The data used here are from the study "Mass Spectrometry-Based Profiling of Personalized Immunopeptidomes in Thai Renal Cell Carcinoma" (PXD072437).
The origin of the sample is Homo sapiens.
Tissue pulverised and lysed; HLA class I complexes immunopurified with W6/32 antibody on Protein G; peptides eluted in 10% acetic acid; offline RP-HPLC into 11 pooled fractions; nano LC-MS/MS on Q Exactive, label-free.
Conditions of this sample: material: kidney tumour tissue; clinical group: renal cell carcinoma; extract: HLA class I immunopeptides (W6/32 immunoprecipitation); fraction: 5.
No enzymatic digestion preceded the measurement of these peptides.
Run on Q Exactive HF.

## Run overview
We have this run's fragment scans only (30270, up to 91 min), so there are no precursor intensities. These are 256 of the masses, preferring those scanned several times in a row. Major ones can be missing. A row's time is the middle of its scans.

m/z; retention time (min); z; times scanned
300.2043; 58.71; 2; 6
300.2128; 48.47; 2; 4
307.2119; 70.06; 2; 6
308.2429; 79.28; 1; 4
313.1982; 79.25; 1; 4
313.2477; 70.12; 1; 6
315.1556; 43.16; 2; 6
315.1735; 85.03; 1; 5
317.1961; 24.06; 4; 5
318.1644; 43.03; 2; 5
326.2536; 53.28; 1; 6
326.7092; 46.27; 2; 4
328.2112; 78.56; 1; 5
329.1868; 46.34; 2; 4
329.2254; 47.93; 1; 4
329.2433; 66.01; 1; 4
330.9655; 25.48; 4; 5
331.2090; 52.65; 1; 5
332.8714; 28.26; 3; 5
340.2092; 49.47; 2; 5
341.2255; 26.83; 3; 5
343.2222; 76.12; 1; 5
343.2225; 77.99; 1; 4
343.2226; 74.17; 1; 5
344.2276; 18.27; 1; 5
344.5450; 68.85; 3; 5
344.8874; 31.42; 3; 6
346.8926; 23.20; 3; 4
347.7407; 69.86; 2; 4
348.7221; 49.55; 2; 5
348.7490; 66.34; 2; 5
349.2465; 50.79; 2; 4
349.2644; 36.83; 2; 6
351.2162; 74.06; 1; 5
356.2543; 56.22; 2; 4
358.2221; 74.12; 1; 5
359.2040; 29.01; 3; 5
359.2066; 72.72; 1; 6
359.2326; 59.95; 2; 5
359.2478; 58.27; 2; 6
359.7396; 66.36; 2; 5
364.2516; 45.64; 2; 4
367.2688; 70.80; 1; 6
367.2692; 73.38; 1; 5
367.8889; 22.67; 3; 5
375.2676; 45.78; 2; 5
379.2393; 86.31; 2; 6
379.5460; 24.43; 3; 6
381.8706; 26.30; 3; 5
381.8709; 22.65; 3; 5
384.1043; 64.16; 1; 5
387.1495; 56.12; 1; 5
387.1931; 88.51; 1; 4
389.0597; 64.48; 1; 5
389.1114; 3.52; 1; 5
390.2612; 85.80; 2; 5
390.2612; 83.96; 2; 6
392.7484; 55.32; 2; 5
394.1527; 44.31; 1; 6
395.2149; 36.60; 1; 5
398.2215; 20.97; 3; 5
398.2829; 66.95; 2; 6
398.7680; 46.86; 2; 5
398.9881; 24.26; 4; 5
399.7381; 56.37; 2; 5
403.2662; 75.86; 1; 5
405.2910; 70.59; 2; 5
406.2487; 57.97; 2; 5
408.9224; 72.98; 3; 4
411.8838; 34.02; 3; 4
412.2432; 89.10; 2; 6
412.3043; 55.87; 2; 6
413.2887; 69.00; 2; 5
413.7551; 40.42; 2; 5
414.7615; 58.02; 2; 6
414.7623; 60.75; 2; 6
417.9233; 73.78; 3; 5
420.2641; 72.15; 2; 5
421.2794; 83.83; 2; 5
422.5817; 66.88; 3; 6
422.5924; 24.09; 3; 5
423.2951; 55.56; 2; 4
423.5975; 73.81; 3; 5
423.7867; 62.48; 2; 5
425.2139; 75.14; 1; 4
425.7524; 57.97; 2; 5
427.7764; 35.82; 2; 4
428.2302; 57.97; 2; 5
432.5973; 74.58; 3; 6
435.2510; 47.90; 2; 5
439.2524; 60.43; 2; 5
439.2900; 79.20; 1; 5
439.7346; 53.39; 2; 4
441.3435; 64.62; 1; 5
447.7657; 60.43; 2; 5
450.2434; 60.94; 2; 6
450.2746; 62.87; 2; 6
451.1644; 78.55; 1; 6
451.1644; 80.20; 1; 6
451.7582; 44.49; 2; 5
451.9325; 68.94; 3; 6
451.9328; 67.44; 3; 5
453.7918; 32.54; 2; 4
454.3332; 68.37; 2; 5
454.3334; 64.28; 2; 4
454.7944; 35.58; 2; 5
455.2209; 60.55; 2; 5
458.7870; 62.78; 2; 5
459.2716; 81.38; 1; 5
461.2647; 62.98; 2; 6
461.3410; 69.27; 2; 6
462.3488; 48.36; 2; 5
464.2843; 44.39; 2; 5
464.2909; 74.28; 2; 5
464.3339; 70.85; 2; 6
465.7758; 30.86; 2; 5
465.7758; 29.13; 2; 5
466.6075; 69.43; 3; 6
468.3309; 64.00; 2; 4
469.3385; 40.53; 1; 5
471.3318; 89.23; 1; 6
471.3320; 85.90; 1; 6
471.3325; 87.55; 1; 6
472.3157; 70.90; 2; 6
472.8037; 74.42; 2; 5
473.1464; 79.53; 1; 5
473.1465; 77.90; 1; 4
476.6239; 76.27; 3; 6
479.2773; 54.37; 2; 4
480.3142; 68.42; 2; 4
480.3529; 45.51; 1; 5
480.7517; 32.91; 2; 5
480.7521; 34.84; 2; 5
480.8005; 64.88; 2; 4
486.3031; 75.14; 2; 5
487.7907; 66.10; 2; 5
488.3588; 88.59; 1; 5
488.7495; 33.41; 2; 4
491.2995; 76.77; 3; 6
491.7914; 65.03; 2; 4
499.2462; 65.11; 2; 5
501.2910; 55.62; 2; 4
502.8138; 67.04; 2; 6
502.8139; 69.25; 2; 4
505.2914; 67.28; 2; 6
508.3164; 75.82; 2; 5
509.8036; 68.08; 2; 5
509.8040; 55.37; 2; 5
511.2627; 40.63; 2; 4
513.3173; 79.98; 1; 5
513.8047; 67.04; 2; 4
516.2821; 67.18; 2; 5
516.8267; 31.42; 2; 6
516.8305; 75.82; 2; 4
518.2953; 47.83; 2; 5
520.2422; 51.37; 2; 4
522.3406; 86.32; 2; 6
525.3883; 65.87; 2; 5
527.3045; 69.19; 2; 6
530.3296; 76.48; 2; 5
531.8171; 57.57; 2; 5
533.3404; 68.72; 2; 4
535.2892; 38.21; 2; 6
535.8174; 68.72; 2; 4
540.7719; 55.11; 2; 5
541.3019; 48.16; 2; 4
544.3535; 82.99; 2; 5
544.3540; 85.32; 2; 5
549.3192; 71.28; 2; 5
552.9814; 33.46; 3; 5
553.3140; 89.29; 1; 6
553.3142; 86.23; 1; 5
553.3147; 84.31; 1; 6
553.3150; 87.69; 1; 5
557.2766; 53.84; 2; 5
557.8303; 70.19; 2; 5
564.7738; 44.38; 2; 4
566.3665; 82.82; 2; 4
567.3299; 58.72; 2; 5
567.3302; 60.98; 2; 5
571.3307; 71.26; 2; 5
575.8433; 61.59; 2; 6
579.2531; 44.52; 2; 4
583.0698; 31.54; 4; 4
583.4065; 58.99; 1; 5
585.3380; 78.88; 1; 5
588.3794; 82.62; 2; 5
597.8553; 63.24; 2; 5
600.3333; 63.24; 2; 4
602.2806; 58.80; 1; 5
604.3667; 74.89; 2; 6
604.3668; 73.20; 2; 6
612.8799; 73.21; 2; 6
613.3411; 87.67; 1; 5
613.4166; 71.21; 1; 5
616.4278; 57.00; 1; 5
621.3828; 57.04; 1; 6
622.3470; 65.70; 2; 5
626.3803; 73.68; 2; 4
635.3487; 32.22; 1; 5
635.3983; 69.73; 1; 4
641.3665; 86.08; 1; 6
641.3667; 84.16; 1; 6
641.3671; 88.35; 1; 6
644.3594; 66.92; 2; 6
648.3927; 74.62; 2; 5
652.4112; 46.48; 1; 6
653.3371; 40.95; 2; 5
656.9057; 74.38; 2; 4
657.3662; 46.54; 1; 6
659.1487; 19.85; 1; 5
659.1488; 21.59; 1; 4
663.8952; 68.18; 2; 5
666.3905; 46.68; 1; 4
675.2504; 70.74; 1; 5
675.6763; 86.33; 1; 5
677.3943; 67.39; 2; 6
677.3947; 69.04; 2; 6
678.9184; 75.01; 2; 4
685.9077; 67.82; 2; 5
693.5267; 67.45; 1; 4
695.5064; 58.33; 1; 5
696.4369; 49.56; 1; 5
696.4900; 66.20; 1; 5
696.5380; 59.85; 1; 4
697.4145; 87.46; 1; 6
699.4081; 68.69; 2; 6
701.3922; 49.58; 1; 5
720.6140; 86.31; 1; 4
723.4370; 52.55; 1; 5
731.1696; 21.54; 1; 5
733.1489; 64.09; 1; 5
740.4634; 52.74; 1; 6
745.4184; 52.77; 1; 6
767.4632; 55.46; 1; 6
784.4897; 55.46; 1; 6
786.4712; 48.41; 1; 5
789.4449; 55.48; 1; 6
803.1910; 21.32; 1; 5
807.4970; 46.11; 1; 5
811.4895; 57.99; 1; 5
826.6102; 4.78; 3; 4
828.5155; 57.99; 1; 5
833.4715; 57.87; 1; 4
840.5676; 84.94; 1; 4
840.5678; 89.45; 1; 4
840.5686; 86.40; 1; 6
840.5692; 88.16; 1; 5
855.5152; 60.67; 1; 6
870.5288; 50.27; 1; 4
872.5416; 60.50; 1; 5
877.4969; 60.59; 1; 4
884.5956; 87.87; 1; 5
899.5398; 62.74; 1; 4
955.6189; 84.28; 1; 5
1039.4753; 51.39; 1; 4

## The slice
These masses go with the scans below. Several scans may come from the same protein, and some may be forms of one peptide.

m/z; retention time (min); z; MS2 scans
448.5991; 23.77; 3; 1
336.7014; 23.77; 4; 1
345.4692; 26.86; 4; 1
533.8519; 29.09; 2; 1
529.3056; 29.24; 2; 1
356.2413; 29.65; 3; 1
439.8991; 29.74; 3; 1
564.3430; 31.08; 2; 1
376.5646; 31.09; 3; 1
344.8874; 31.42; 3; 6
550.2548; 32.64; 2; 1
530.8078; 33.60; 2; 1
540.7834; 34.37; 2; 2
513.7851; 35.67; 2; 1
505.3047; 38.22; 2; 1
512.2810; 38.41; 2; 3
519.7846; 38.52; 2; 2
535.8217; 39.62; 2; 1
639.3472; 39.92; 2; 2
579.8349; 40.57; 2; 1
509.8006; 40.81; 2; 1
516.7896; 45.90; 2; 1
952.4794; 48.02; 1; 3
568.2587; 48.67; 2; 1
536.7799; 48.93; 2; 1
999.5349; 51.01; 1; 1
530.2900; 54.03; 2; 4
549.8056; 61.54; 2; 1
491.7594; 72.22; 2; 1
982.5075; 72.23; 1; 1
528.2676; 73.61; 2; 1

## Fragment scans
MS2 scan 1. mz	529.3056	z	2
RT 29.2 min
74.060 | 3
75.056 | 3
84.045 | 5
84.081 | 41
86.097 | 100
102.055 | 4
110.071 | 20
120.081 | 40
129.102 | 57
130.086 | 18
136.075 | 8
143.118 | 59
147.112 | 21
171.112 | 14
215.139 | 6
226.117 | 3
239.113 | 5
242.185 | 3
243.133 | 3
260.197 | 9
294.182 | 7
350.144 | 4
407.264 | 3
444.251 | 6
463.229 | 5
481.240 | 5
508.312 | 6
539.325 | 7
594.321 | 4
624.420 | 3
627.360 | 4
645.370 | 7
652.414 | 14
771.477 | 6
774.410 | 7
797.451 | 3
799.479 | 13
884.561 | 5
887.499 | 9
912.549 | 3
Annotation: 147.112 [y1 +K]; 294.182 [y2 +F]; 407.264 [y3 +L]; 508.312 [y4 +T]; 645.370 [y5 +H]; 774.410 [y6 +E]; 887.499 [y7 +L]; 444.251 [y7 2+]; 171.112 [b2 +GI]; 129.102 [y1-H2O]; 130.086 [y1-NH3]; 627.360 [y5-H2O]; 143.118 [a2]; 215.139 [int(TL)]; 239.113 [int(HT)]; 243.133 [int(LE)]; 481.240 [int(LEHT)]; 74.060 [imm. T]; 84.045 [imm. E-H2O]; 84.081 [imm. K-NH3]; 86.097 [imm. L/I]; 102.055 [imm. E]; 110.071 [imm. H]; 120.081 [imm. F]
Potential peptides:
* GILEHTLFK | 99%
Protein: Pre-mRNA-processing-splicing factor 8 (PRPF8, Q6P2Q9)

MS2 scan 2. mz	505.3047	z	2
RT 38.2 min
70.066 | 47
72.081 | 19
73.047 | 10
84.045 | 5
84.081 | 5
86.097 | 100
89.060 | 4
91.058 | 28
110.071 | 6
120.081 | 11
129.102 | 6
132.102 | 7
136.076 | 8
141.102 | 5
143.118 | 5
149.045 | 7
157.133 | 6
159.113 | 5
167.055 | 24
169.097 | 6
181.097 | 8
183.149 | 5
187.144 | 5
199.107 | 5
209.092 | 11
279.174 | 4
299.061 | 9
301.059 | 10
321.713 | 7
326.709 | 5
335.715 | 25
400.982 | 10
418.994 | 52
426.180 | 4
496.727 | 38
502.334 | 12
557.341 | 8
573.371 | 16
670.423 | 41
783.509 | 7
Annotation: 132.102 [y1 +I]; 502.334 [y4 +TLR]; 573.371 [y5 +A]; 670.423 [y6 +P]; 335.715 [y6 2+]; 783.509 [y7 +L]; 326.709 [y6-H2O 2+]; 209.092 [b2-H2O]; 199.107 [a2]; 141.102 [int(PA-CO)]; 169.097 [int(PA)]; 70.066 [imm. P]; 84.045 [imm. E-H2O]; 86.097 [imm. L/I]
Potential peptides:
* EPLPATLRI | 99%
Protein: RNA cytosine C(5)-methyltransferase NSUN2 (NSUN2, Q08J23)

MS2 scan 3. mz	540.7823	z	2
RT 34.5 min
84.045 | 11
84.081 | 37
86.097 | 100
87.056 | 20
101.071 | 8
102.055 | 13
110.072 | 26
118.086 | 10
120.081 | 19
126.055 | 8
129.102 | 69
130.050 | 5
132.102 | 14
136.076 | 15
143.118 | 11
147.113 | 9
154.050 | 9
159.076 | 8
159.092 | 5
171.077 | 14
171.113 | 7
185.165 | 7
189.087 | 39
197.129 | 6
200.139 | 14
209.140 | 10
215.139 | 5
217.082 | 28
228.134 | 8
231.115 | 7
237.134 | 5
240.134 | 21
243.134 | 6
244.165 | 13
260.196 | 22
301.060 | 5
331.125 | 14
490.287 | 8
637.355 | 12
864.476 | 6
Annotation: 132.102 [y1 +L]; 260.196 [y2 +K]; 490.287 [y4 +TE]; 637.355 [y5 +F]; 864.476 [y7 +NI]; 217.082 [b2 +SE]; 331.125 [b3 +N]; 237.134 [y4-NH3 2+]; 189.087 [a2]; 200.139 [int(NI-CO)]; 228.134 [int(NI)]; 84.045 [imm. E-H2O]; 84.081 [imm. K-NH3]; 86.097 [imm. L/I]; 87.056 [imm. N]; 102.055 [imm. E]; 120.081 [imm. F]
Potential peptides:
* SENIFTEKL | 99%
Protein: Dynein axonemal assembly factor 4 (DNAAF4, Q8WXU2)

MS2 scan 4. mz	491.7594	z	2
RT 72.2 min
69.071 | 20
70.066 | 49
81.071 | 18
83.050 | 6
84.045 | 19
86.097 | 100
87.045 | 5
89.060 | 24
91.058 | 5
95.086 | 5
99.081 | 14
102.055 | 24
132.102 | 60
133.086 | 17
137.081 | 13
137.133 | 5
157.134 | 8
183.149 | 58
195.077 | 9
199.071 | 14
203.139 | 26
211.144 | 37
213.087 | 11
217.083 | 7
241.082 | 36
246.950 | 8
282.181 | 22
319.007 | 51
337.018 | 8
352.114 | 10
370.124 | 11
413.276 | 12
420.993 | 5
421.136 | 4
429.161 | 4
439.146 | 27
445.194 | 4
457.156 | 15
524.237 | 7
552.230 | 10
Annotation: 132.102 [y1 +L]; 203.139 [y2 +A]; 413.276 [y4 +PI]; 241.082 [b2 +[Gln->pyro-Glu]-QE]; 370.124 [b3 +E]; 457.156 [b4 +S]; 352.114 [b3-H2O]; 439.146 [b4-H2O]; 552.230 [b5-H2O]; 84.045 [a1]; 213.087 [a2]; 429.161 [a4]; 183.149 [int(IP-CO)]; 199.071 [int(ES-H2O)]; 211.144 [int(IP)]; 217.083 [int(ES)]; 282.181 [int(PIA)]; 70.066 [imm. P]; 86.097 [imm. L/I]; 102.055 [imm. E]
Potential peptides:
* [Gln->pyro-Glu]-QEESIPIAL | 99%
Protein: Probable ATP-dependent RNA helicase DDX6 (DDX6, P26196)

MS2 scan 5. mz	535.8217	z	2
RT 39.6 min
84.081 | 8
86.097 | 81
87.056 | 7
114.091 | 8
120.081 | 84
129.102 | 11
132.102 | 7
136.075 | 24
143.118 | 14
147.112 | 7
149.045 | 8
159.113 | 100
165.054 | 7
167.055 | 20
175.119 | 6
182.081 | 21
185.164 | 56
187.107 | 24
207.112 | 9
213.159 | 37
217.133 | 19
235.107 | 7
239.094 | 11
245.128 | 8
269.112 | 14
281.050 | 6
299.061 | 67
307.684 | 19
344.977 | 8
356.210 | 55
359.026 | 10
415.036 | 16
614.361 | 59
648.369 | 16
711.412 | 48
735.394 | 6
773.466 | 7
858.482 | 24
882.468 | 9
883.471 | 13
Annotation: 175.119 [y1 +R]; 614.361 [y5]; 307.684 [y5 2+]; 711.412 [y6 +P]; 356.210 [y6 2+]; 858.482 [y7 +F]; 213.159 [b2 +LV]; 185.164 [a2]; 217.133 [int(FP-CO)]; 245.128 [int(FP)]; 86.097 [imm. L/I]; 120.081 [imm. F]
Potential peptides:
* LVFPPLTQR | 98%
Protein: GPI-anchor transamidase component GPAA1 (GPAA1, O43292)

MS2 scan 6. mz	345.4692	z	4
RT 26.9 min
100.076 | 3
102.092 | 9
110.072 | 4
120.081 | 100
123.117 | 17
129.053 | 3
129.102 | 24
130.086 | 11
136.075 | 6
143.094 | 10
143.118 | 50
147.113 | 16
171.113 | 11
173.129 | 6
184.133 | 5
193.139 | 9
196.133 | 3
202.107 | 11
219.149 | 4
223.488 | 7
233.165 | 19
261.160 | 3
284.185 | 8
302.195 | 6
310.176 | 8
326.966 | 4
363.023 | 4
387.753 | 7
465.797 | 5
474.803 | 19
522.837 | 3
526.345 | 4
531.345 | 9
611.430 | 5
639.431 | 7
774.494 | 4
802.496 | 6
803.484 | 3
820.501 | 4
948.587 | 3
Annotation: 147.113 [y1 +K]; 310.176 [y2 +Y]; 474.803 [y8 2+]; 531.345 [y9 2+ +L]; 171.113 [b2 +AV]; 129.102 [y1-H2O]; 130.086 [y1-NH3]; 526.345 [b10-H2O 2+]; 143.118 [a2]; 233.165 [int(FL-CO)]; 261.160 [int(FL)]; 120.081 [imm. F]; 136.075 [imm. Y]
Potential peptides:
* AVFLGLARKIYK | 90%
Protein: Farnesyl pyrophosphate synthase (FDPS, P14324)

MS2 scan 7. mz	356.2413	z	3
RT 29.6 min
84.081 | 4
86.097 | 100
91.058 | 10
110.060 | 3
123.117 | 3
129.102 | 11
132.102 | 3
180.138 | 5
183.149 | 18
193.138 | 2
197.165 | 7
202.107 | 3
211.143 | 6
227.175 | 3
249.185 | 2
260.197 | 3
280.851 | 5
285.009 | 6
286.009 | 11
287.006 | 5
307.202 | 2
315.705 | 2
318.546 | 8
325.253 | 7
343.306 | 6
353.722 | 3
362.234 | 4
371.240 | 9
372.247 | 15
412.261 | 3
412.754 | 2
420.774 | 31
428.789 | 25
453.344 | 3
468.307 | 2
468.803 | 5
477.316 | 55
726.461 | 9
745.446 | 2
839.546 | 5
Annotation: 132.102 [y1 +I]; 372.247 [y6 2+]; 428.789 [y7 2+ +L]; 477.316 [y8 2+ +P]; 318.546 [y8 3+]; 211.143 [b2 +LP]; 468.307 [b8 2+]; 726.461 [y6-NH3]; 839.546 [y7-NH3]; 468.803 [y8-NH3 2+]; 183.149 [a2]; 86.097 [imm. L/I]
Potential peptides:
* LPLSRIRVI | 99%
Protein: Chromatin accessibility complex protein 1 (CHRAC1, Q9NRG0)

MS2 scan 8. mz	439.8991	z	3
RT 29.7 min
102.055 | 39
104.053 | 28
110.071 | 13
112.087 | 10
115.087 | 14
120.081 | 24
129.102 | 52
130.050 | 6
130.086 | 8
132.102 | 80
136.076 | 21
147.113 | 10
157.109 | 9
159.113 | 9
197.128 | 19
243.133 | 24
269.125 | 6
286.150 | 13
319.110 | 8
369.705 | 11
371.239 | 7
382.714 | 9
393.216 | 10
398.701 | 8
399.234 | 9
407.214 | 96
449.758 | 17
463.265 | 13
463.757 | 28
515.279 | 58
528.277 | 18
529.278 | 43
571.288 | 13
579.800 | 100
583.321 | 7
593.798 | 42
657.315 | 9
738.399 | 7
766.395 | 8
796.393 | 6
Annotation: 132.102 [y1 +L]; 286.150 [b2 +RE]; 399.234 [b3 +L]; 528.277 [b4 +E]; 657.315 [b5 +E]; 407.214 [b6 2+ +R]; 463.757 [b7 2+ +I]; 529.278 [b8 2+ +M]; 593.798 [b9 2+ +E]; 243.133 [y2-H2O]; 269.125 [b2-NH3]; 796.393 [b6-NH3]; 398.701 [b6-NH3 2+]; 371.239 [a3]; 102.055 [imm. E]; 104.053 [imm. M]; 112.087 [imm. R-NH3]
Potential peptides:
* RELEERIMEL | 99%
Protein: Band 4.1-like protein 1 (EPB41L1, Q9H4G0)

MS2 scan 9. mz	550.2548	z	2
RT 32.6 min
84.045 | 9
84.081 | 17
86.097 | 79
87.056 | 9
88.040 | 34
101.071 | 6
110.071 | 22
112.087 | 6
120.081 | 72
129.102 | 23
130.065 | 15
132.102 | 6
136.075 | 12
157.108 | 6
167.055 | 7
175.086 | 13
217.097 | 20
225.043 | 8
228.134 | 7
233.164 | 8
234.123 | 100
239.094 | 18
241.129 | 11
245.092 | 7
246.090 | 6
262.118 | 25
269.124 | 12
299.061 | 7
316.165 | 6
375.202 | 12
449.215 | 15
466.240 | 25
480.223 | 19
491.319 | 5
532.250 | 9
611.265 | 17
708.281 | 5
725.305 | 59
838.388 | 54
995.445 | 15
Annotation: 480.223 [y4]; 611.265 [y5 +M]; 725.305 [y6 +N]; 838.388 [y7 +L]; 262.118 [b2 +NF]; 375.202 [b3 +L]; 708.281 [y6-NH3]; 245.092 [b2-NH3]; 87.056 [a1]; 234.123 [a2]; 228.134 [int(LN)]; 246.090 [int(NM)]; 86.097 [imm. L/I]; 112.087 [imm. R-NH3]; 120.081 [imm. F]
Potential peptides:
* NFLNMSRSM | 99%
Protein: Interferon-induced protein 44-like (IFI44L, Q53G44)

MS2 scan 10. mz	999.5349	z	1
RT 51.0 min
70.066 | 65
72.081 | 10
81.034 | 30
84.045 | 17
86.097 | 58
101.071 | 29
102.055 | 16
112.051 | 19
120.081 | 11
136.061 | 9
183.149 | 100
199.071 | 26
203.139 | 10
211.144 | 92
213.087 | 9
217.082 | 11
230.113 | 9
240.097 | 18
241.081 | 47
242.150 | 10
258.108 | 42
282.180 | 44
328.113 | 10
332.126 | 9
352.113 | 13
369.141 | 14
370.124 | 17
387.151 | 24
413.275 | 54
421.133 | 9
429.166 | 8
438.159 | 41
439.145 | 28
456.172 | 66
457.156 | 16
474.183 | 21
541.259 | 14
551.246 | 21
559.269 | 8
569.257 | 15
Relative to scan 4, this peptide measures about 17.02 Da heavier. The peaks in common include scan 4's y2 and y4. Moved by the same mass: scan 4's b2 to 258.108, b3 to 387.151, b4 to 474.183.
Annotation: 203.139 [y2 +AL]; 413.275 [y4 +PI]; 258.108 [b2 +QE]; 387.151 [b3 +E]; 474.183 [b4 +S]; 456.172 [b4-H2O]; 457.156 [b4-NH3]; 569.257 [b5-H2O]; 101.071 [a1]; 230.113 [a2]; 282.180 [int(PIA)]; 70.066 [imm. P]; 84.045 [imm. E-H2O]; 86.097 [imm. L/I]; 102.055 [imm. E]
Potential peptides:
* QEESIPIAL | 98%
Protein: Probable ATP-dependent RNA helicase DDX6 (DDX6, P26196)

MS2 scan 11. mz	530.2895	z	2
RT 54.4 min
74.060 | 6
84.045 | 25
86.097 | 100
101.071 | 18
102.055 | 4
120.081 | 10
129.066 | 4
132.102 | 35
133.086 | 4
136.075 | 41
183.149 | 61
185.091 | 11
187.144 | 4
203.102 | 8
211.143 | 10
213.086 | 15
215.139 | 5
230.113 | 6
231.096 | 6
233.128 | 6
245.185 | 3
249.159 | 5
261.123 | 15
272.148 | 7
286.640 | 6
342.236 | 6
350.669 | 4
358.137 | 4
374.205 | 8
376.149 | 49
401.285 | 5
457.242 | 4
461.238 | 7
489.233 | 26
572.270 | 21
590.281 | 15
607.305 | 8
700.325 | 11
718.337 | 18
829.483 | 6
Annotation: 132.102 [y1 +I]; 245.185 [y2 +I]; 342.236 [y3 +P]; 213.086 [b2 +DP]; 376.149 [b3 +Y]; 489.233 [b4 +I]; 590.281 [b5 +T]; 718.337 [b6 +Q]; 829.483 [y7-H2O]; 358.137 [b3-H2O]; 572.270 [b5-H2O]; 700.325 [b6-H2O]; 185.091 [a2]; 461.238 [a4]; 183.149 [int(PI-CO)]; 187.144 [int(IT-CO)]; 211.143 [int(PI)]; 215.139 [int(IT)]; 230.113 [int(TQ)]; 233.128 [int(PY-CO)]; 261.123 [int(PY)]; 374.205 [int(PYI)]; 74.060 [imm. T]; 84.045 [imm. Q-NH3]; 86.097 [imm. L/I]; 101.071 [imm. Q]; 136.075 [imm. Y]
Potential peptides:
* DPYITQPII | 99%
Protein: Phosphoinositide 3-kinase regulatory subunit 4 (PIK3R4, Q99570)

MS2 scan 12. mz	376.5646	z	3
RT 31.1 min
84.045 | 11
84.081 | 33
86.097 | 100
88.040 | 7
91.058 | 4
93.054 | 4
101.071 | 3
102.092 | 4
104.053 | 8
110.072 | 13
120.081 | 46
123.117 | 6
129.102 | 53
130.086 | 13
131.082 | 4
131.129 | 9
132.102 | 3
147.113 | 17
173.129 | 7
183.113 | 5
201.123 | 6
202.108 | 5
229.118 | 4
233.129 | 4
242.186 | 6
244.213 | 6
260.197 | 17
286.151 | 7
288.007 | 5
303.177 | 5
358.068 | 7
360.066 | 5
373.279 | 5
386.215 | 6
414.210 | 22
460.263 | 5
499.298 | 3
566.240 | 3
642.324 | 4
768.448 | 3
Annotation: 132.102 [y1 +I]; 260.197 [y2 +K]; 373.279 [y3 +I]; 286.151 [b2 +RE]; 414.210 [b3 +Q]; 642.324 [b5 +LD]; 242.186 [y2-H2O]; 386.215 [a3]; 84.045 [imm. E-H2O]; 84.081 [imm. K-NH3]; 86.097 [imm. L/I]; 88.040 [imm. D]; 101.071 [imm. Q]
Potential peptides:
* REQLDIIKI | 98%
Protein: Protein FAM199X (FAM199X, Q6PEV8)

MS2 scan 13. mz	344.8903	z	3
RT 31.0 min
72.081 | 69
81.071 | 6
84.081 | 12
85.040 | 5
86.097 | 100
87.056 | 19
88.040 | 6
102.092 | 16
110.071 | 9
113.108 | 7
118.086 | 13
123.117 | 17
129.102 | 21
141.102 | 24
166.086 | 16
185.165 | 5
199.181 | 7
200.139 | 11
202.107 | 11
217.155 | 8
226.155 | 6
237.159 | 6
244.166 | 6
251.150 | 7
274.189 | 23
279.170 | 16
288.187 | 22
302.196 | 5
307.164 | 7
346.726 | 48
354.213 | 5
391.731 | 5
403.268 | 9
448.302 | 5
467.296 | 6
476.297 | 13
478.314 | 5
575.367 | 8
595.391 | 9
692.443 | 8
Annotation: 118.086 [y1 +V]; 217.155 [y2 +V]; 354.213 [y3 +H]; 467.296 [y4 +L]; 595.391 [y5 +K]; 692.443 [y6 +P]; 346.726 [y6 2+]; 403.268 [y7 2+ +L]; 87.056 [a1]; 200.139 [a2]; 226.155 [int(PK)]; 251.150 [int(LH)]; 476.297 [int(PKLH)]; 478.314 [int(KLHV)]; 575.367 [int(PKLHV)]; 72.081 [imm. V]; 84.081 [imm. K-NH3]; 86.097 [imm. L/I]; 110.071 [imm. H]
Potential peptides:
* NLLPKLHVV | 99%
Protein: Chloride intracellular channel protein 5 (CLIC5, Q9NZA1)

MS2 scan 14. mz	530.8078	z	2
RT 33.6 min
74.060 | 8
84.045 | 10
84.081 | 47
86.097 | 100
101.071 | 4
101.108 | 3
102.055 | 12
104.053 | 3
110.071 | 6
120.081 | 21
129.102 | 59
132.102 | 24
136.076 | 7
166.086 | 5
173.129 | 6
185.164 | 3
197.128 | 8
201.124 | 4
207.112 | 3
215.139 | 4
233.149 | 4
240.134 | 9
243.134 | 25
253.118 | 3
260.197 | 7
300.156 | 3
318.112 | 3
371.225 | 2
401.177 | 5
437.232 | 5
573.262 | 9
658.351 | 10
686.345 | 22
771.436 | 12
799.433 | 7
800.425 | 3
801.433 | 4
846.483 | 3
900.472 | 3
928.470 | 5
Annotation: no assignments
Potential peptides: no peptide assigned

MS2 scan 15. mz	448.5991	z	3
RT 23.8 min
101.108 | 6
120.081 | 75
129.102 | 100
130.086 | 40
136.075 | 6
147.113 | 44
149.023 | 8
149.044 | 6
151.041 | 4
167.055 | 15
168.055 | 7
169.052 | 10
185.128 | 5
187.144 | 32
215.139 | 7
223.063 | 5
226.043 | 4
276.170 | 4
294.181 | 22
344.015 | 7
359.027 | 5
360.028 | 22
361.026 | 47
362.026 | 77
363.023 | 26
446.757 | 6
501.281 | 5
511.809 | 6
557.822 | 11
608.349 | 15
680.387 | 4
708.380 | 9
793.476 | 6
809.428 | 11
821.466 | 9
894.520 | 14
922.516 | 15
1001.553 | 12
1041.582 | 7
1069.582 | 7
Annotation: 147.113 [y1 +K]; 294.181 [y2 +F]; 1001.553 [y8]; 501.281 [y8 2+]; 557.822 [y9 2+ +L]; 608.349 [y10 2+ +T]; 129.102 [y1-H2O]; 130.086 [y1-NH3]; 276.170 [y2-H2O]; 101.108 [a1]; 120.081 [imm. F]; 136.075 [imm. Y]
Potential peptides:
* KTLAYRGFIFK | 99%
Protein: ERI1 exoribonuclease 3 (ERI3, O43414)

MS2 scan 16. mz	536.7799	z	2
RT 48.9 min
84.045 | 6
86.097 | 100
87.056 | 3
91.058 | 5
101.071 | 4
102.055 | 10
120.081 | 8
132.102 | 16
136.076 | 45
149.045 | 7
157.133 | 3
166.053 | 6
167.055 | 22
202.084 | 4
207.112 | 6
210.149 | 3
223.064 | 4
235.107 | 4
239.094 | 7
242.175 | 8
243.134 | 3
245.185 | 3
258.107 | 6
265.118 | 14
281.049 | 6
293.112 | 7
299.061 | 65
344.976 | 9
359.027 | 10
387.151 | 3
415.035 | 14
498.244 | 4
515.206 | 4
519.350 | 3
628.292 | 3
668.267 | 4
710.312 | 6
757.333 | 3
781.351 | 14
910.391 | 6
Annotation: 132.102 [y1 +L]; 245.185 [y2 +I]; 258.107 [b2 +QE]; 387.151 [b3 +E]; 515.206 [b4 +Q]; 628.292 [b5 +L]; 757.333 [b6 +E]; 101.071 [a1]; 84.045 [imm. E-H2O]; 86.097 [imm. L/I]; 102.055 [imm. E]
Potential peptides:
* QEEQLEAIL | 99%
Protein: Protein ELYS (AHCTF1, Q8WYP5)

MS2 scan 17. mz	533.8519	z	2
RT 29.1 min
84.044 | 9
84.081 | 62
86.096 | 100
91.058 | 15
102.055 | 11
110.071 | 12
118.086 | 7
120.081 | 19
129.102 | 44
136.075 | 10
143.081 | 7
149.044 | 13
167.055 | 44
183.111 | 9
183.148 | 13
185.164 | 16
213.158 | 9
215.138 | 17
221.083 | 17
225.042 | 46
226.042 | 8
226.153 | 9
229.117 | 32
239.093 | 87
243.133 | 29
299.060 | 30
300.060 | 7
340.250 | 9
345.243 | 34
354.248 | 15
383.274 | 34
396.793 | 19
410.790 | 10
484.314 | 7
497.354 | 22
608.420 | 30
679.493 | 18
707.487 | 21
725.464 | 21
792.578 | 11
Annotation: 118.086 [y1 +V]; 383.274 [b3 +RIL]; 608.420 [b5 +PK]; 707.487 [b6 +V]; 354.248 [b6 2+]; 410.790 [b7 2+ +L]; 229.117 [y2-H2O]; 345.243 [b6-H2O 2+]; 679.493 [a6]; 84.044 [imm. E-H2O]; 84.081 [imm. K-NH3]; 86.096 [imm. L/I]; 102.055 [imm. E]
Potential peptides:
* RILPKVLEV | 85%
* anything else | 15%
Protein: Cytosolic 10-formyltetrahydrofolate dehydrogenase (ALDH1L1, O75891)

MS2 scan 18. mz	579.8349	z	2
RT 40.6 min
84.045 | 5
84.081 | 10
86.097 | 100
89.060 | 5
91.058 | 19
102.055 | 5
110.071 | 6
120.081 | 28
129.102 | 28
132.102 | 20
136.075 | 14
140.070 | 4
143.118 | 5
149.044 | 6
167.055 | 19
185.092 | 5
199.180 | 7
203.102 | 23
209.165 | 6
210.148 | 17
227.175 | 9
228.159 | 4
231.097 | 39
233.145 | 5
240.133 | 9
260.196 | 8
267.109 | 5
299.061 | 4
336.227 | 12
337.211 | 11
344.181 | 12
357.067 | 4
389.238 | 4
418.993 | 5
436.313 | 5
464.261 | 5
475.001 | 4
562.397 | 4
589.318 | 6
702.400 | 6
Annotation: 132.102 [y1 +L]; 260.196 [y2 +K]; 389.238 [y3 +E]; 589.318 [y5 +AE]; 702.400 [y6 +I]; 231.097 [b2 +TE]; 344.181 [b3 +L]; 203.102 [a2]; 199.180 [int(LL-CO)]; 227.175 [int(LL)]; 84.045 [imm. E-H2O]; 84.081 [imm. K-NH3]; 86.097 [imm. L/I]; 102.055 [imm. E]
Potential peptides:
* TELLIAEEKL | 99%
Protein: Integrator complex subunit 1 (INTS1, Q8N201)

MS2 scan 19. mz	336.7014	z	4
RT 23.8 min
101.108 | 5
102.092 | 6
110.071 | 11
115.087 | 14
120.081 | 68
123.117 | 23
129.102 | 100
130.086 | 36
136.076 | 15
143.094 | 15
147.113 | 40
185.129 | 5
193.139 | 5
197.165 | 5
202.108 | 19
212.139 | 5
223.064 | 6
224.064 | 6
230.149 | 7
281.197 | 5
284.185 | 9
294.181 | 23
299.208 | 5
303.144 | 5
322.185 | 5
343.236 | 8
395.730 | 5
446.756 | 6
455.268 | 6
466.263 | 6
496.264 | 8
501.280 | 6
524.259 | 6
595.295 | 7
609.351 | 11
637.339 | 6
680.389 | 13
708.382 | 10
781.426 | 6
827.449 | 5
Same neutral mass as scan 15, at another charge and at about the same time. Shared peaks include scan 15's y1, y2 and y8 2+.
Annotation: 147.113 [y1 +K]; 294.181 [y2 +F]; 501.280 [y8 2+]; 230.149 [b2 +KT]; 343.236 [b3 +L]; 395.730 [b7 2+]; 129.102 [y1-H2O]; 130.086 [y1-NH3]; 212.139 [b2-H2O]; 101.108 [a1]; 524.259 [int(YRGF)]; 120.081 [imm. F]; 136.076 [imm. Y]
Potential peptides:
* KTLAYRGFIFK | 99%
Protein: ERI1 exoribonuclease 3 (ERI3, O43414)

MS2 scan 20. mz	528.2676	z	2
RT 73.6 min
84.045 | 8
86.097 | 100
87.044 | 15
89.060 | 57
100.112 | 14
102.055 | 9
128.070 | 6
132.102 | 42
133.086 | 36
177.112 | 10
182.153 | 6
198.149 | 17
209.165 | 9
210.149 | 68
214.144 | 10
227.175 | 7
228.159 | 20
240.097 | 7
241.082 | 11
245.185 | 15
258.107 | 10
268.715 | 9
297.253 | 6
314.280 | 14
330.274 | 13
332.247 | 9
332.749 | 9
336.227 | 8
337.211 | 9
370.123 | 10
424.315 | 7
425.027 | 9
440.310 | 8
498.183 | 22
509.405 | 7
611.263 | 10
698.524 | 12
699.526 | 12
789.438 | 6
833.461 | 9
Relative to scan 16, the neutral mass is about 17.02 Da lighter. Recurring here: scan 16's y1 and y2. Moved by the same mass: that scan's b2 to 241.082, b3 to 370.123, b4 to 498.183, b5 to 611.263.
Annotation: 132.102 [y1 +L]; 245.185 [y2 +I]; 241.082 [b2 +[Gln->pyro-Glu]-QE]; 370.123 [b3 +E]; 498.183 [b4 +Q]; 611.263 [b5 +L]; 227.175 [y2-H2O]; 84.045 [a1]; 86.097 [imm. L/I]; 102.055 [imm. E]
Potential peptides:
* [Gln->pyro-Glu]-QEEQLEAIL | 99%
Protein: Protein ELYS (AHCTF1, Q8WYP5)

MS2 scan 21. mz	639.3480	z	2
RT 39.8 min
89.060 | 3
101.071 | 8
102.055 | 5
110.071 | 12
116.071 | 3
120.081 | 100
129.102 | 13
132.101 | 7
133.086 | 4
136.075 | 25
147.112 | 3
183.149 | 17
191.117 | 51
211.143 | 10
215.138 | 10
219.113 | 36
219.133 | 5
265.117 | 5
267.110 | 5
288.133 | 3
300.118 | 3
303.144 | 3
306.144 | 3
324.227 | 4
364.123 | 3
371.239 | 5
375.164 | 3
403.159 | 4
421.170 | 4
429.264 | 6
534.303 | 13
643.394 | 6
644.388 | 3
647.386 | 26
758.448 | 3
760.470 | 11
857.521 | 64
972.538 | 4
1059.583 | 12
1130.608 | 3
Annotation: 215.138 [y2 +PV]; 371.239 [y3 +R]; 534.303 [y4 +Y]; 647.386 [y5 +L]; 760.470 [y6 +I]; 857.521 [y7 +P]; 429.264 [y7 2+]; 1059.583 [y9 +SD]; 1130.608 [y10 +A]; 219.113 [b2 +FA]; 306.144 [b3 +S]; 421.170 [b4 +D]; 288.133 [b3-H2O]; 403.159 [b4-H2O]; 191.117 [a2]; 183.149 [int(PI-CO)]; 211.143 [int(PI)]; 300.118 [int(SDP)]; 324.227 [int(PIL)]; 643.394 [int(PILYR)]; 120.081 [imm. F]; 136.075 [imm. Y]
Potential peptides:
* FASDPILYRPV | 99%
Protein: Pyruvate kinase PKM (PKM, P14618)

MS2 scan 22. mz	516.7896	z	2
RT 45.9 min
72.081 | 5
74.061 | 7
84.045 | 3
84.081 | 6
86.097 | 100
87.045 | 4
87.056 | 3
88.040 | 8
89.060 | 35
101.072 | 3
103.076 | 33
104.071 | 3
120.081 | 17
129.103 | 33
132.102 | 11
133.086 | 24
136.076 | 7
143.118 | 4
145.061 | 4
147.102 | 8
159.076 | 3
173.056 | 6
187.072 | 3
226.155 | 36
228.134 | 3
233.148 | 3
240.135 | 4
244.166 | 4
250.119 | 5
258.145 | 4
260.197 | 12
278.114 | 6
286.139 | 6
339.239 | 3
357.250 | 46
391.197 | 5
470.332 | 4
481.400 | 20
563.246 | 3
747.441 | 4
Annotation: 132.102 [y1 +I]; 260.197 [y2 +K]; 357.250 [y3 +P]; 470.332 [y4 +I]; 747.441 [y6 +NY]; 173.056 [b2 +DG]; 286.139 [b3 +L]; 563.246 [b5 +NY]; 339.239 [y3-H2O]; 88.040 [a1]; 145.061 [a2]; 258.145 [a3]; 226.155 [int(PK)]; 228.134 [int(LN)]; 250.119 [int(NY-CO)]; 278.114 [int(NY)]; 391.197 [int(LNY)]; 84.081 [imm. K-NH3]; 86.097 [imm. L/I]; 87.056 [imm. N]; 136.076 [imm. Y]
Potential peptides:
* DGLNYIPKI | 99%
Protein: General transcription factor II-I repeat domain-containing protein 2A (GTF2IRD2, Q86UP8) (or a close relative)

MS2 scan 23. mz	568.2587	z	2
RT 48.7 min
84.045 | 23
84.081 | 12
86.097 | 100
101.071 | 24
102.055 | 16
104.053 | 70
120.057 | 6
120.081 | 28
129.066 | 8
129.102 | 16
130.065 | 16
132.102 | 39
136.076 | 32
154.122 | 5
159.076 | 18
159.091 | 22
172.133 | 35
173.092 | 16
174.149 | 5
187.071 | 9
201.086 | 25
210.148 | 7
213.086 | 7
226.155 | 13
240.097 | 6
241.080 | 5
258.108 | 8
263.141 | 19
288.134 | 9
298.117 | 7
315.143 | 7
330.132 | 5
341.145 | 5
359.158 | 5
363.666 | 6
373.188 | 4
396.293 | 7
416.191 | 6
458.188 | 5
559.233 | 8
Annotation: 132.102 [y1 +L]; 263.141 [y2 +M]; 201.086 [b2 +AE]; 330.132 [b3 +E]; 458.188 [b4 +Q]; 559.233 [b5 +T]; 373.188 [y3-H2O]; 173.092 [a2]; 240.097 [int(EQ-H2O)]; 258.108 [int(EQ)]; 288.134 [int(TW)]; 315.143 [int(WQ)]; 341.145 [int(EQT-H2O)]; 359.158 [int(EQT)]; 416.191 [int(QTW)]; 84.045 [imm. E-H2O]; 86.097 [imm. L/I]; 101.071 [imm. Q]; 102.055 [imm. E]; 104.053 [imm. M]; 159.091 [imm. W]
Potential peptides:
* AEEQTWQML | 95%
Protein: Gametogenetin-binding protein 2 (GGNBP2, Q9H3C7)

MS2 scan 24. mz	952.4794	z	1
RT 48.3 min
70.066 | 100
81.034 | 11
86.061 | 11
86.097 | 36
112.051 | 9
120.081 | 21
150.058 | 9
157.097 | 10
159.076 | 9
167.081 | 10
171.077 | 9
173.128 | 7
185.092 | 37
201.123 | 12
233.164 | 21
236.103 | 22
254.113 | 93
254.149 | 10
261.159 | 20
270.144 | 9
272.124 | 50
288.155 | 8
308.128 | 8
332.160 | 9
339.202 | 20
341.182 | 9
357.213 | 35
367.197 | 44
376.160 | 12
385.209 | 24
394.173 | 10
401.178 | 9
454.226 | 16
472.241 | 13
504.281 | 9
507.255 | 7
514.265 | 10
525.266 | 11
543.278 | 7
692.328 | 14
Annotation: 150.058 [y1 +M]; 308.128 [y3 +SA]; 692.328 [y7]; 261.159 [b2 +IF]; 514.265 [b5-H2O]; 233.164 [a2]; 254.113 [int(PSS-H2O)]; 270.144 [int(SSI-H2O)]; 272.124 [int(PSS)]; 288.155 [int(SSI)]; 332.160 [int(FPS)]; 385.209 [int(PSSI)]; 472.241 [int(PSSIS)]; 543.278 [int(PSSISA)]; 70.066 [imm. P]; 86.097 [imm. L/I]; 120.081 [imm. F]
Potential peptides:
* IFPSSISAM | 75%
* anything else | 25%
Protein: ER membrane protein complex subunit 1 (EMC1, Q8N766), if the peptide is right

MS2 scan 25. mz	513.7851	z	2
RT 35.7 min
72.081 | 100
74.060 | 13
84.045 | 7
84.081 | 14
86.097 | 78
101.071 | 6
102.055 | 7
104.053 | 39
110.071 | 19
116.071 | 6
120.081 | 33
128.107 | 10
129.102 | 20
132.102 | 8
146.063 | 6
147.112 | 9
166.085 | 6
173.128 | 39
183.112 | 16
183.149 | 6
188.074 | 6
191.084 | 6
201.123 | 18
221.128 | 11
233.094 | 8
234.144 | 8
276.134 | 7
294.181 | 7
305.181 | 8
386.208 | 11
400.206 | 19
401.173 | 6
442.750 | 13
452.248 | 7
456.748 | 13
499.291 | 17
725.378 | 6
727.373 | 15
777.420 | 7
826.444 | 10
Annotation: 147.112 [y1 +K]; 234.144 [y2 +S]; 305.181 [y3 +A]; 452.248 [y4 +F]; 727.373 [y7 +GAF]; 826.444 [y8 +V]; 201.123 [b2 +VT]; 129.102 [y1-H2O]; 183.112 [b2-H2O]; 173.128 [a2]; 276.134 [int(GAF)]; 72.081 [imm. V]; 74.060 [imm. T]; 84.081 [imm. K-NH3]; 120.081 [imm. F]
Potential peptides:
* VTVGAFFASK | 99%
Protein: Bcl-2-like protein 2 (BCL2L2, Q92843)

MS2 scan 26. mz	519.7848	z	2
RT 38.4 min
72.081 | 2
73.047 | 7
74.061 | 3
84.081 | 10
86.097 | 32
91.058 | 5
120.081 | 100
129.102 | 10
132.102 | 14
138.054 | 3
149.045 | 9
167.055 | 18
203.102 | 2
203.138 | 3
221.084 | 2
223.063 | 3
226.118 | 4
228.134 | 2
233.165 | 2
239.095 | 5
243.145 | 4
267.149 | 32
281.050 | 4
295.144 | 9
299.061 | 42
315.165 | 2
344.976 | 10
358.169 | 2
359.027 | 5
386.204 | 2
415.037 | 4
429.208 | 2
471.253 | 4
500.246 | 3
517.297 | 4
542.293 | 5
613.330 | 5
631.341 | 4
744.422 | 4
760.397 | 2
Annotation: 132.102 [y1 +L]; 203.138 [y2 +A]; 517.297 [y5 +KDA]; 631.341 [y6 +N]; 744.422 [y7 +L]; 295.144 [b2 +FF]; 613.330 [y6-H2O]; 267.149 [a2]; 228.134 [int(LN)]; 243.145 [int(NK)]; 315.165 [int(KDA)]; 358.169 [int(NKD)]; 386.204 [int(KDAA)]; 429.208 [int(NKDA)]; 471.253 [int(LNKD)]; 84.081 [imm. K-NH3]; 86.097 [imm. L/I]; 120.081 [imm. F]
Potential peptides:
* FFLNKDAAL | 99%
Protein: Vascular endothelial growth factor receptor 1 (FLT1, P17948)

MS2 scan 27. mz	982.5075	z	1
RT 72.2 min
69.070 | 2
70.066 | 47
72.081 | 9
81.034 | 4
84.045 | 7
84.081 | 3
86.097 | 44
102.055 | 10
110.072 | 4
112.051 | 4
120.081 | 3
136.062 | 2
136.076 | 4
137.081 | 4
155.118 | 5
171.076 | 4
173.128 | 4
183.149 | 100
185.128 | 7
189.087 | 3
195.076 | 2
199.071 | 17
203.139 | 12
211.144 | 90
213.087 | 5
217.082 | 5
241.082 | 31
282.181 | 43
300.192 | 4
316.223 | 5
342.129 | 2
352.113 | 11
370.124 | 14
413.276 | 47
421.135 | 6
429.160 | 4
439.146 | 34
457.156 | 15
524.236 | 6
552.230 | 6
The same neutral mass as scan 4, in a different charge state and at about the same time. Recurring here: scan 4's b2, b3, b4, y2 and y4.
Annotation: 203.139 [y2 +AL]; 316.223 [y3 +I]; 413.276 [y4 +P]; 241.082 [b2 +[Gln->pyro-Glu]-QE]; 370.124 [b3 +E]; 457.156 [b4 +S]; 185.128 [y2-H2O]; 439.146 [b4-H2O]; 552.230 [b5-H2O]; 84.045 [a1]; 213.087 [a2]; 342.129 [a3]; 429.160 [a4]; 183.149 [int(IP-CO)]; 189.087 [int(ES-CO)]; 199.071 [int(ES-H2O)]; 211.144 [int(IP)]; 217.082 [int(ES)]; 282.181 [int(PIA)]; 70.066 [imm. P]; 86.097 [imm. L/I]; 102.055 [imm. E]
Potential peptides:
* [Gln->pyro-Glu]-QEESIPIAL | 99%
Protein: Probable ATP-dependent RNA helicase DDX6 (DDX6, P26196)

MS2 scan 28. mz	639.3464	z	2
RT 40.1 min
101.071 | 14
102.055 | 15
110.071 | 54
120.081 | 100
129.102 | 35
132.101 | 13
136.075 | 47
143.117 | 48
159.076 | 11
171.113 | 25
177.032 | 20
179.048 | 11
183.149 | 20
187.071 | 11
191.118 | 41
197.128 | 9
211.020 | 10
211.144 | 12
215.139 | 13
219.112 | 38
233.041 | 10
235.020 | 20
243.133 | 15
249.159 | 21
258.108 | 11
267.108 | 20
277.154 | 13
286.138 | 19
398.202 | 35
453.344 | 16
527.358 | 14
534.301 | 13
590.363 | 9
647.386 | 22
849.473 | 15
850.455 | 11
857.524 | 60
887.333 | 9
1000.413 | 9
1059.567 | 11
The same precursor as scan 21 and at about the same time. The peaks in common include that scan's b2, y2, y4, y5 and y7.
Annotation: 215.139 [y2 +PV]; 534.301 [y4 +YR]; 647.386 [y5 +L]; 857.524 [y7 +PI]; 219.112 [b2 +FA]; 197.128 [y2-H2O]; 191.118 [a2]; 120.081 [imm. F]; 136.075 [imm. Y]
Potential peptides:
* FASDPILYRPV | 99%
Protein: Pyruvate kinase PKM (PKM, P14618)

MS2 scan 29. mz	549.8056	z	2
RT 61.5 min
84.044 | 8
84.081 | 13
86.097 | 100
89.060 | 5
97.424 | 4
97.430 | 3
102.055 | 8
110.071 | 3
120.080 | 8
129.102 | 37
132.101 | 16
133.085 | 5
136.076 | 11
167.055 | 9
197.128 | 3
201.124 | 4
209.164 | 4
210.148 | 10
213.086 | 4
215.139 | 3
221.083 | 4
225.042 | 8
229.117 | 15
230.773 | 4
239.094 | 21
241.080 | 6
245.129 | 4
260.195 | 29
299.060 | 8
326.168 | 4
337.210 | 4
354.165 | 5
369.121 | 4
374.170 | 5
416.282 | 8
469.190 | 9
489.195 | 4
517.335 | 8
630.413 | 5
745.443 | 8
Annotation: 132.101 [y1 +L]; 260.195 [y2 +K]; 416.282 [y4 +GV]; 517.335 [y5 +T]; 630.413 [y6 +L]; 745.443 [y7 +D]; 241.080 [b2 +[Gln->pyro-Glu]-QE]; 354.165 [b3 +I]; 469.190 [b4 +D]; 84.044 [a1]; 213.086 [a2]; 326.168 [a3]; 197.128 [int(LT-H2O)]; 201.124 [int(ID-CO)]; 215.139 [int(LT)]; 229.117 [int(ID)]; 84.081 [imm. K-NH3]; 86.097 [imm. L/I]; 102.055 [imm. E]
Potential peptides:
* [Gln->pyro-Glu]-QEIDLTGVKL | 99%
Protein: Isochorismatase domain-containing protein 1 (ISOC1, Q96CN7)

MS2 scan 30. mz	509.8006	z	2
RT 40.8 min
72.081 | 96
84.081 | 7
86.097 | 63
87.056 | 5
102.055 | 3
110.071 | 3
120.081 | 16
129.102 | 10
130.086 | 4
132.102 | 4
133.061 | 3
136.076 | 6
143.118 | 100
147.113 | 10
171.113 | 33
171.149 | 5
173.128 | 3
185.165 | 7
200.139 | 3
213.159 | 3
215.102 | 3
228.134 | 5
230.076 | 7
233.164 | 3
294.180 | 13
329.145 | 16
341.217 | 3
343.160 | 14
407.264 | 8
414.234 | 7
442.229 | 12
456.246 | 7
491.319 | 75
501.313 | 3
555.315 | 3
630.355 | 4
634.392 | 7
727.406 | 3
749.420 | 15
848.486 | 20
Annotation: 147.113 [y1 +K]; 294.180 [y2 +F]; 407.264 [y3 +L]; 634.392 [y5 +NL]; 749.420 [y6 +D]; 848.486 [y7 +V]; 171.113 [b2 +AV]; 129.102 [y1-H2O]; 130.086 [y1-NH3]; 143.118 [a2]; 200.139 [int(NL-CO)]; 215.102 [int(VD)]; 228.134 [int(NL)]; 230.076 [int(DN)]; 329.145 [int(VDN)]; 341.217 [int(NLL)]; 343.160 [int(DNL)]; 442.229 [int(VDNL)]; 456.246 [int(DNLL)]; 72.081 [imm. V]; 84.081 [imm. K-NH3]; 86.097 [imm. L/I]; 87.056 [imm. N]; 120.081 [imm. F]
Potential peptides:
* AVVDNLLFK | 99%
Protein: Phospholipid-transporting ATPase ABCA3 (ABCA3, Q99758)

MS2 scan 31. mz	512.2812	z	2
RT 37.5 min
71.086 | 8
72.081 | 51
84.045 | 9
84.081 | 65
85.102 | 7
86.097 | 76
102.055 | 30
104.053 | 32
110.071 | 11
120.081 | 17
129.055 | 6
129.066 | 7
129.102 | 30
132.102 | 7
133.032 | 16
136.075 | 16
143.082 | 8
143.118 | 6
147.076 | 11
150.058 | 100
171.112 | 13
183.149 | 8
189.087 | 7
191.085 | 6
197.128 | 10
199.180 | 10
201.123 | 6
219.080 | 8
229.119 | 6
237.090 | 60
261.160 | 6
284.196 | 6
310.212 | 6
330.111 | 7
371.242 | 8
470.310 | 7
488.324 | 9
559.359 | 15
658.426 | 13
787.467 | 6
Annotation: 150.058 [y1 +M]; 237.090 [y2 +S]; 488.324 [b4]; 559.359 [b5 +A]; 658.426 [b6 +V]; 787.467 [b7 +E]; 219.080 [y2-H2O]; 371.242 [b3-H2O]; 470.310 [b4-H2O]; 143.118 [int(VA-CO)]; 171.112 [int(VA)]; 201.123 [int(VE-CO)]; 229.119 [int(VE)]; 261.160 [int(FL)]; 284.196 [int(LVA)]; 72.081 [imm. V]; 84.045 [imm. E-H2O]; 84.081 [imm. K-NH3]; 86.097 [imm. L/I]; 102.055 [imm. E]; 104.053 [imm. M]; 120.081 [imm. F]
Potential peptides:
* KFLVAVESM | 99%
Protein: Ribosome quality control complex subunit TCF25 (TCF25, Q9BQ70)

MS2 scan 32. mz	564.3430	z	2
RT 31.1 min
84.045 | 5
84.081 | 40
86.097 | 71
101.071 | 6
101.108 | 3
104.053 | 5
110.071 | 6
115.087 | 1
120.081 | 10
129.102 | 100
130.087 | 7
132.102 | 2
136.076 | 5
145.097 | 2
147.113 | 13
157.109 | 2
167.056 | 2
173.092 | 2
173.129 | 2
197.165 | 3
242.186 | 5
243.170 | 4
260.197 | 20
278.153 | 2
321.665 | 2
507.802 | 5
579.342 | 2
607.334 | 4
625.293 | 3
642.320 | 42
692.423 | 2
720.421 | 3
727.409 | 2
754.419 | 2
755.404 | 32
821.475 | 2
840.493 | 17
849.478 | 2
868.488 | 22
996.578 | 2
Same neutral mass as scan 12, in a different charge state and at about the same time. The peaks in common include that scan's b5, y1 and y2.
Annotation: 132.102 [y1 +I]; 260.197 [y2 +K]; 642.320 [b5]; 321.665 [b5 2+]; 755.404 [b6 +I]; 868.488 [b7 +I]; 996.578 [b8 +K]; 242.186 [y2-H2O]; 243.170 [y2-NH3]; 625.293 [b5-NH3]; 727.409 [a6]; 840.493 [a7]; 84.045 [imm. E-H2O]; 84.081 [imm. K-NH3]; 86.097 [imm. L/I]; 101.071 [imm. Q]; 101.108 [imm. K]
Potential peptides:
* REQLDIIKI | 98%
Protein: Protein FAM199X (FAM199X, Q6PEV8)

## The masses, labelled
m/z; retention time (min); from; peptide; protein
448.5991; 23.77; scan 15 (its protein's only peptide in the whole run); KTLAYRGFIFK; ERI3 (rests on one peptide)
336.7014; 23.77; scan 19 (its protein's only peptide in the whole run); KTLAYRGFIFK; ERI3 (rests on one peptide)
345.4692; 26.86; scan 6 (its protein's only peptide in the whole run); AVFLGLARKIYK; FDPS (rests on one peptide)
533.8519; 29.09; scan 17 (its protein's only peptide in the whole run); RILPKVLEV; ALDH1L1 (rests on one peptide)
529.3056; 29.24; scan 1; GILEHTLFK; PRPF8
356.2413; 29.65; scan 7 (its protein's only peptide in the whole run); LPLSRIRVI; CHRAC1 (rests on one peptide)
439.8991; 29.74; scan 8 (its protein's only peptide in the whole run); RELEERIMEL; EPB41L1 (rests on one peptide)
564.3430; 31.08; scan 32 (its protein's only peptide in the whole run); REQLDIIKI; FAM199X (rests on one peptide)
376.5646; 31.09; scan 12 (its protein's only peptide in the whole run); REQLDIIKI; FAM199X (rests on one peptide)
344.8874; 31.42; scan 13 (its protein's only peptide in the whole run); NLLPKLHVV; CLIC5 (rests on one peptide)
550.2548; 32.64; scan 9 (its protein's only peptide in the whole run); NFLNMSRSM; IFI44L (rests on one peptide)
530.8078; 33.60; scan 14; not assigned; -
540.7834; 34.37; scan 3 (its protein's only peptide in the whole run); SENIFTEKL; DNAAF4 (rests on one peptide)
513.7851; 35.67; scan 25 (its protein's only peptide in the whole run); VTVGAFFASK; BCL2L2 (rests on one peptide)
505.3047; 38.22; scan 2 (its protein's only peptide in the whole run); EPLPATLRI; NSUN2 (rests on one peptide)
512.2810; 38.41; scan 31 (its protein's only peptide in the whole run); KFLVAVESM; TCF25 (rests on one peptide)
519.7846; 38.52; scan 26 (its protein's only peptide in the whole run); FFLNKDAAL; FLT1 (rests on one peptide)
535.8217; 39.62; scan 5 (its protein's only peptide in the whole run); LVFPPLTQR; GPAA1 (rests on one peptide)
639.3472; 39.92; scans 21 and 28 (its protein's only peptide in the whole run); FASDPILYRPV; PKM (rests on one peptide)
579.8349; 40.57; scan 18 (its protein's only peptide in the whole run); TELLIAEEKL; INTS1 (rests on one peptide)
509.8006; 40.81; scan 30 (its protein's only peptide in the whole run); AVVDNLLFK; ABCA3 (rests on one peptide)
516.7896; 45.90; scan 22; DGLNYIPKI; GTF2IRD2 (or a close relative)
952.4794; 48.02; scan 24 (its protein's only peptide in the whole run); IFPSSISAM (uncertain); EMC1, if the peptide is right (rests on one peptide)
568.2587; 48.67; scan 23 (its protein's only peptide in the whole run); AEEQTWQML; GGNBP2 (rests on one peptide)
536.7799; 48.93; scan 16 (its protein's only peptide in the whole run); QEEQLEAIL; AHCTF1 (rests on one peptide)
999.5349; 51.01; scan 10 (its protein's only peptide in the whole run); QEESIPIAL; DDX6 (rests on one peptide)
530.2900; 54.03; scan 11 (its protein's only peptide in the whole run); DPYITQPII; PIK3R4 (rests on one peptide)
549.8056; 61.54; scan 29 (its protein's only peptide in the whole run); [Gln->pyro-Glu]-QEIDLTGVKL; ISOC1 (rests on one peptide)
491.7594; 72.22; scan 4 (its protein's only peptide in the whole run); [Gln->pyro-Glu]-QEESIPIAL; DDX6 (rests on one peptide)
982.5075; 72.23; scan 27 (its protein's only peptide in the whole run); [Gln->pyro-Glu]-QEESIPIAL; DDX6 (rests on one peptide)
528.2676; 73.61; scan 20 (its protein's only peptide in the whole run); [Gln->pyro-Glu]-QEEQLEAIL; AHCTF1 (rests on one peptide)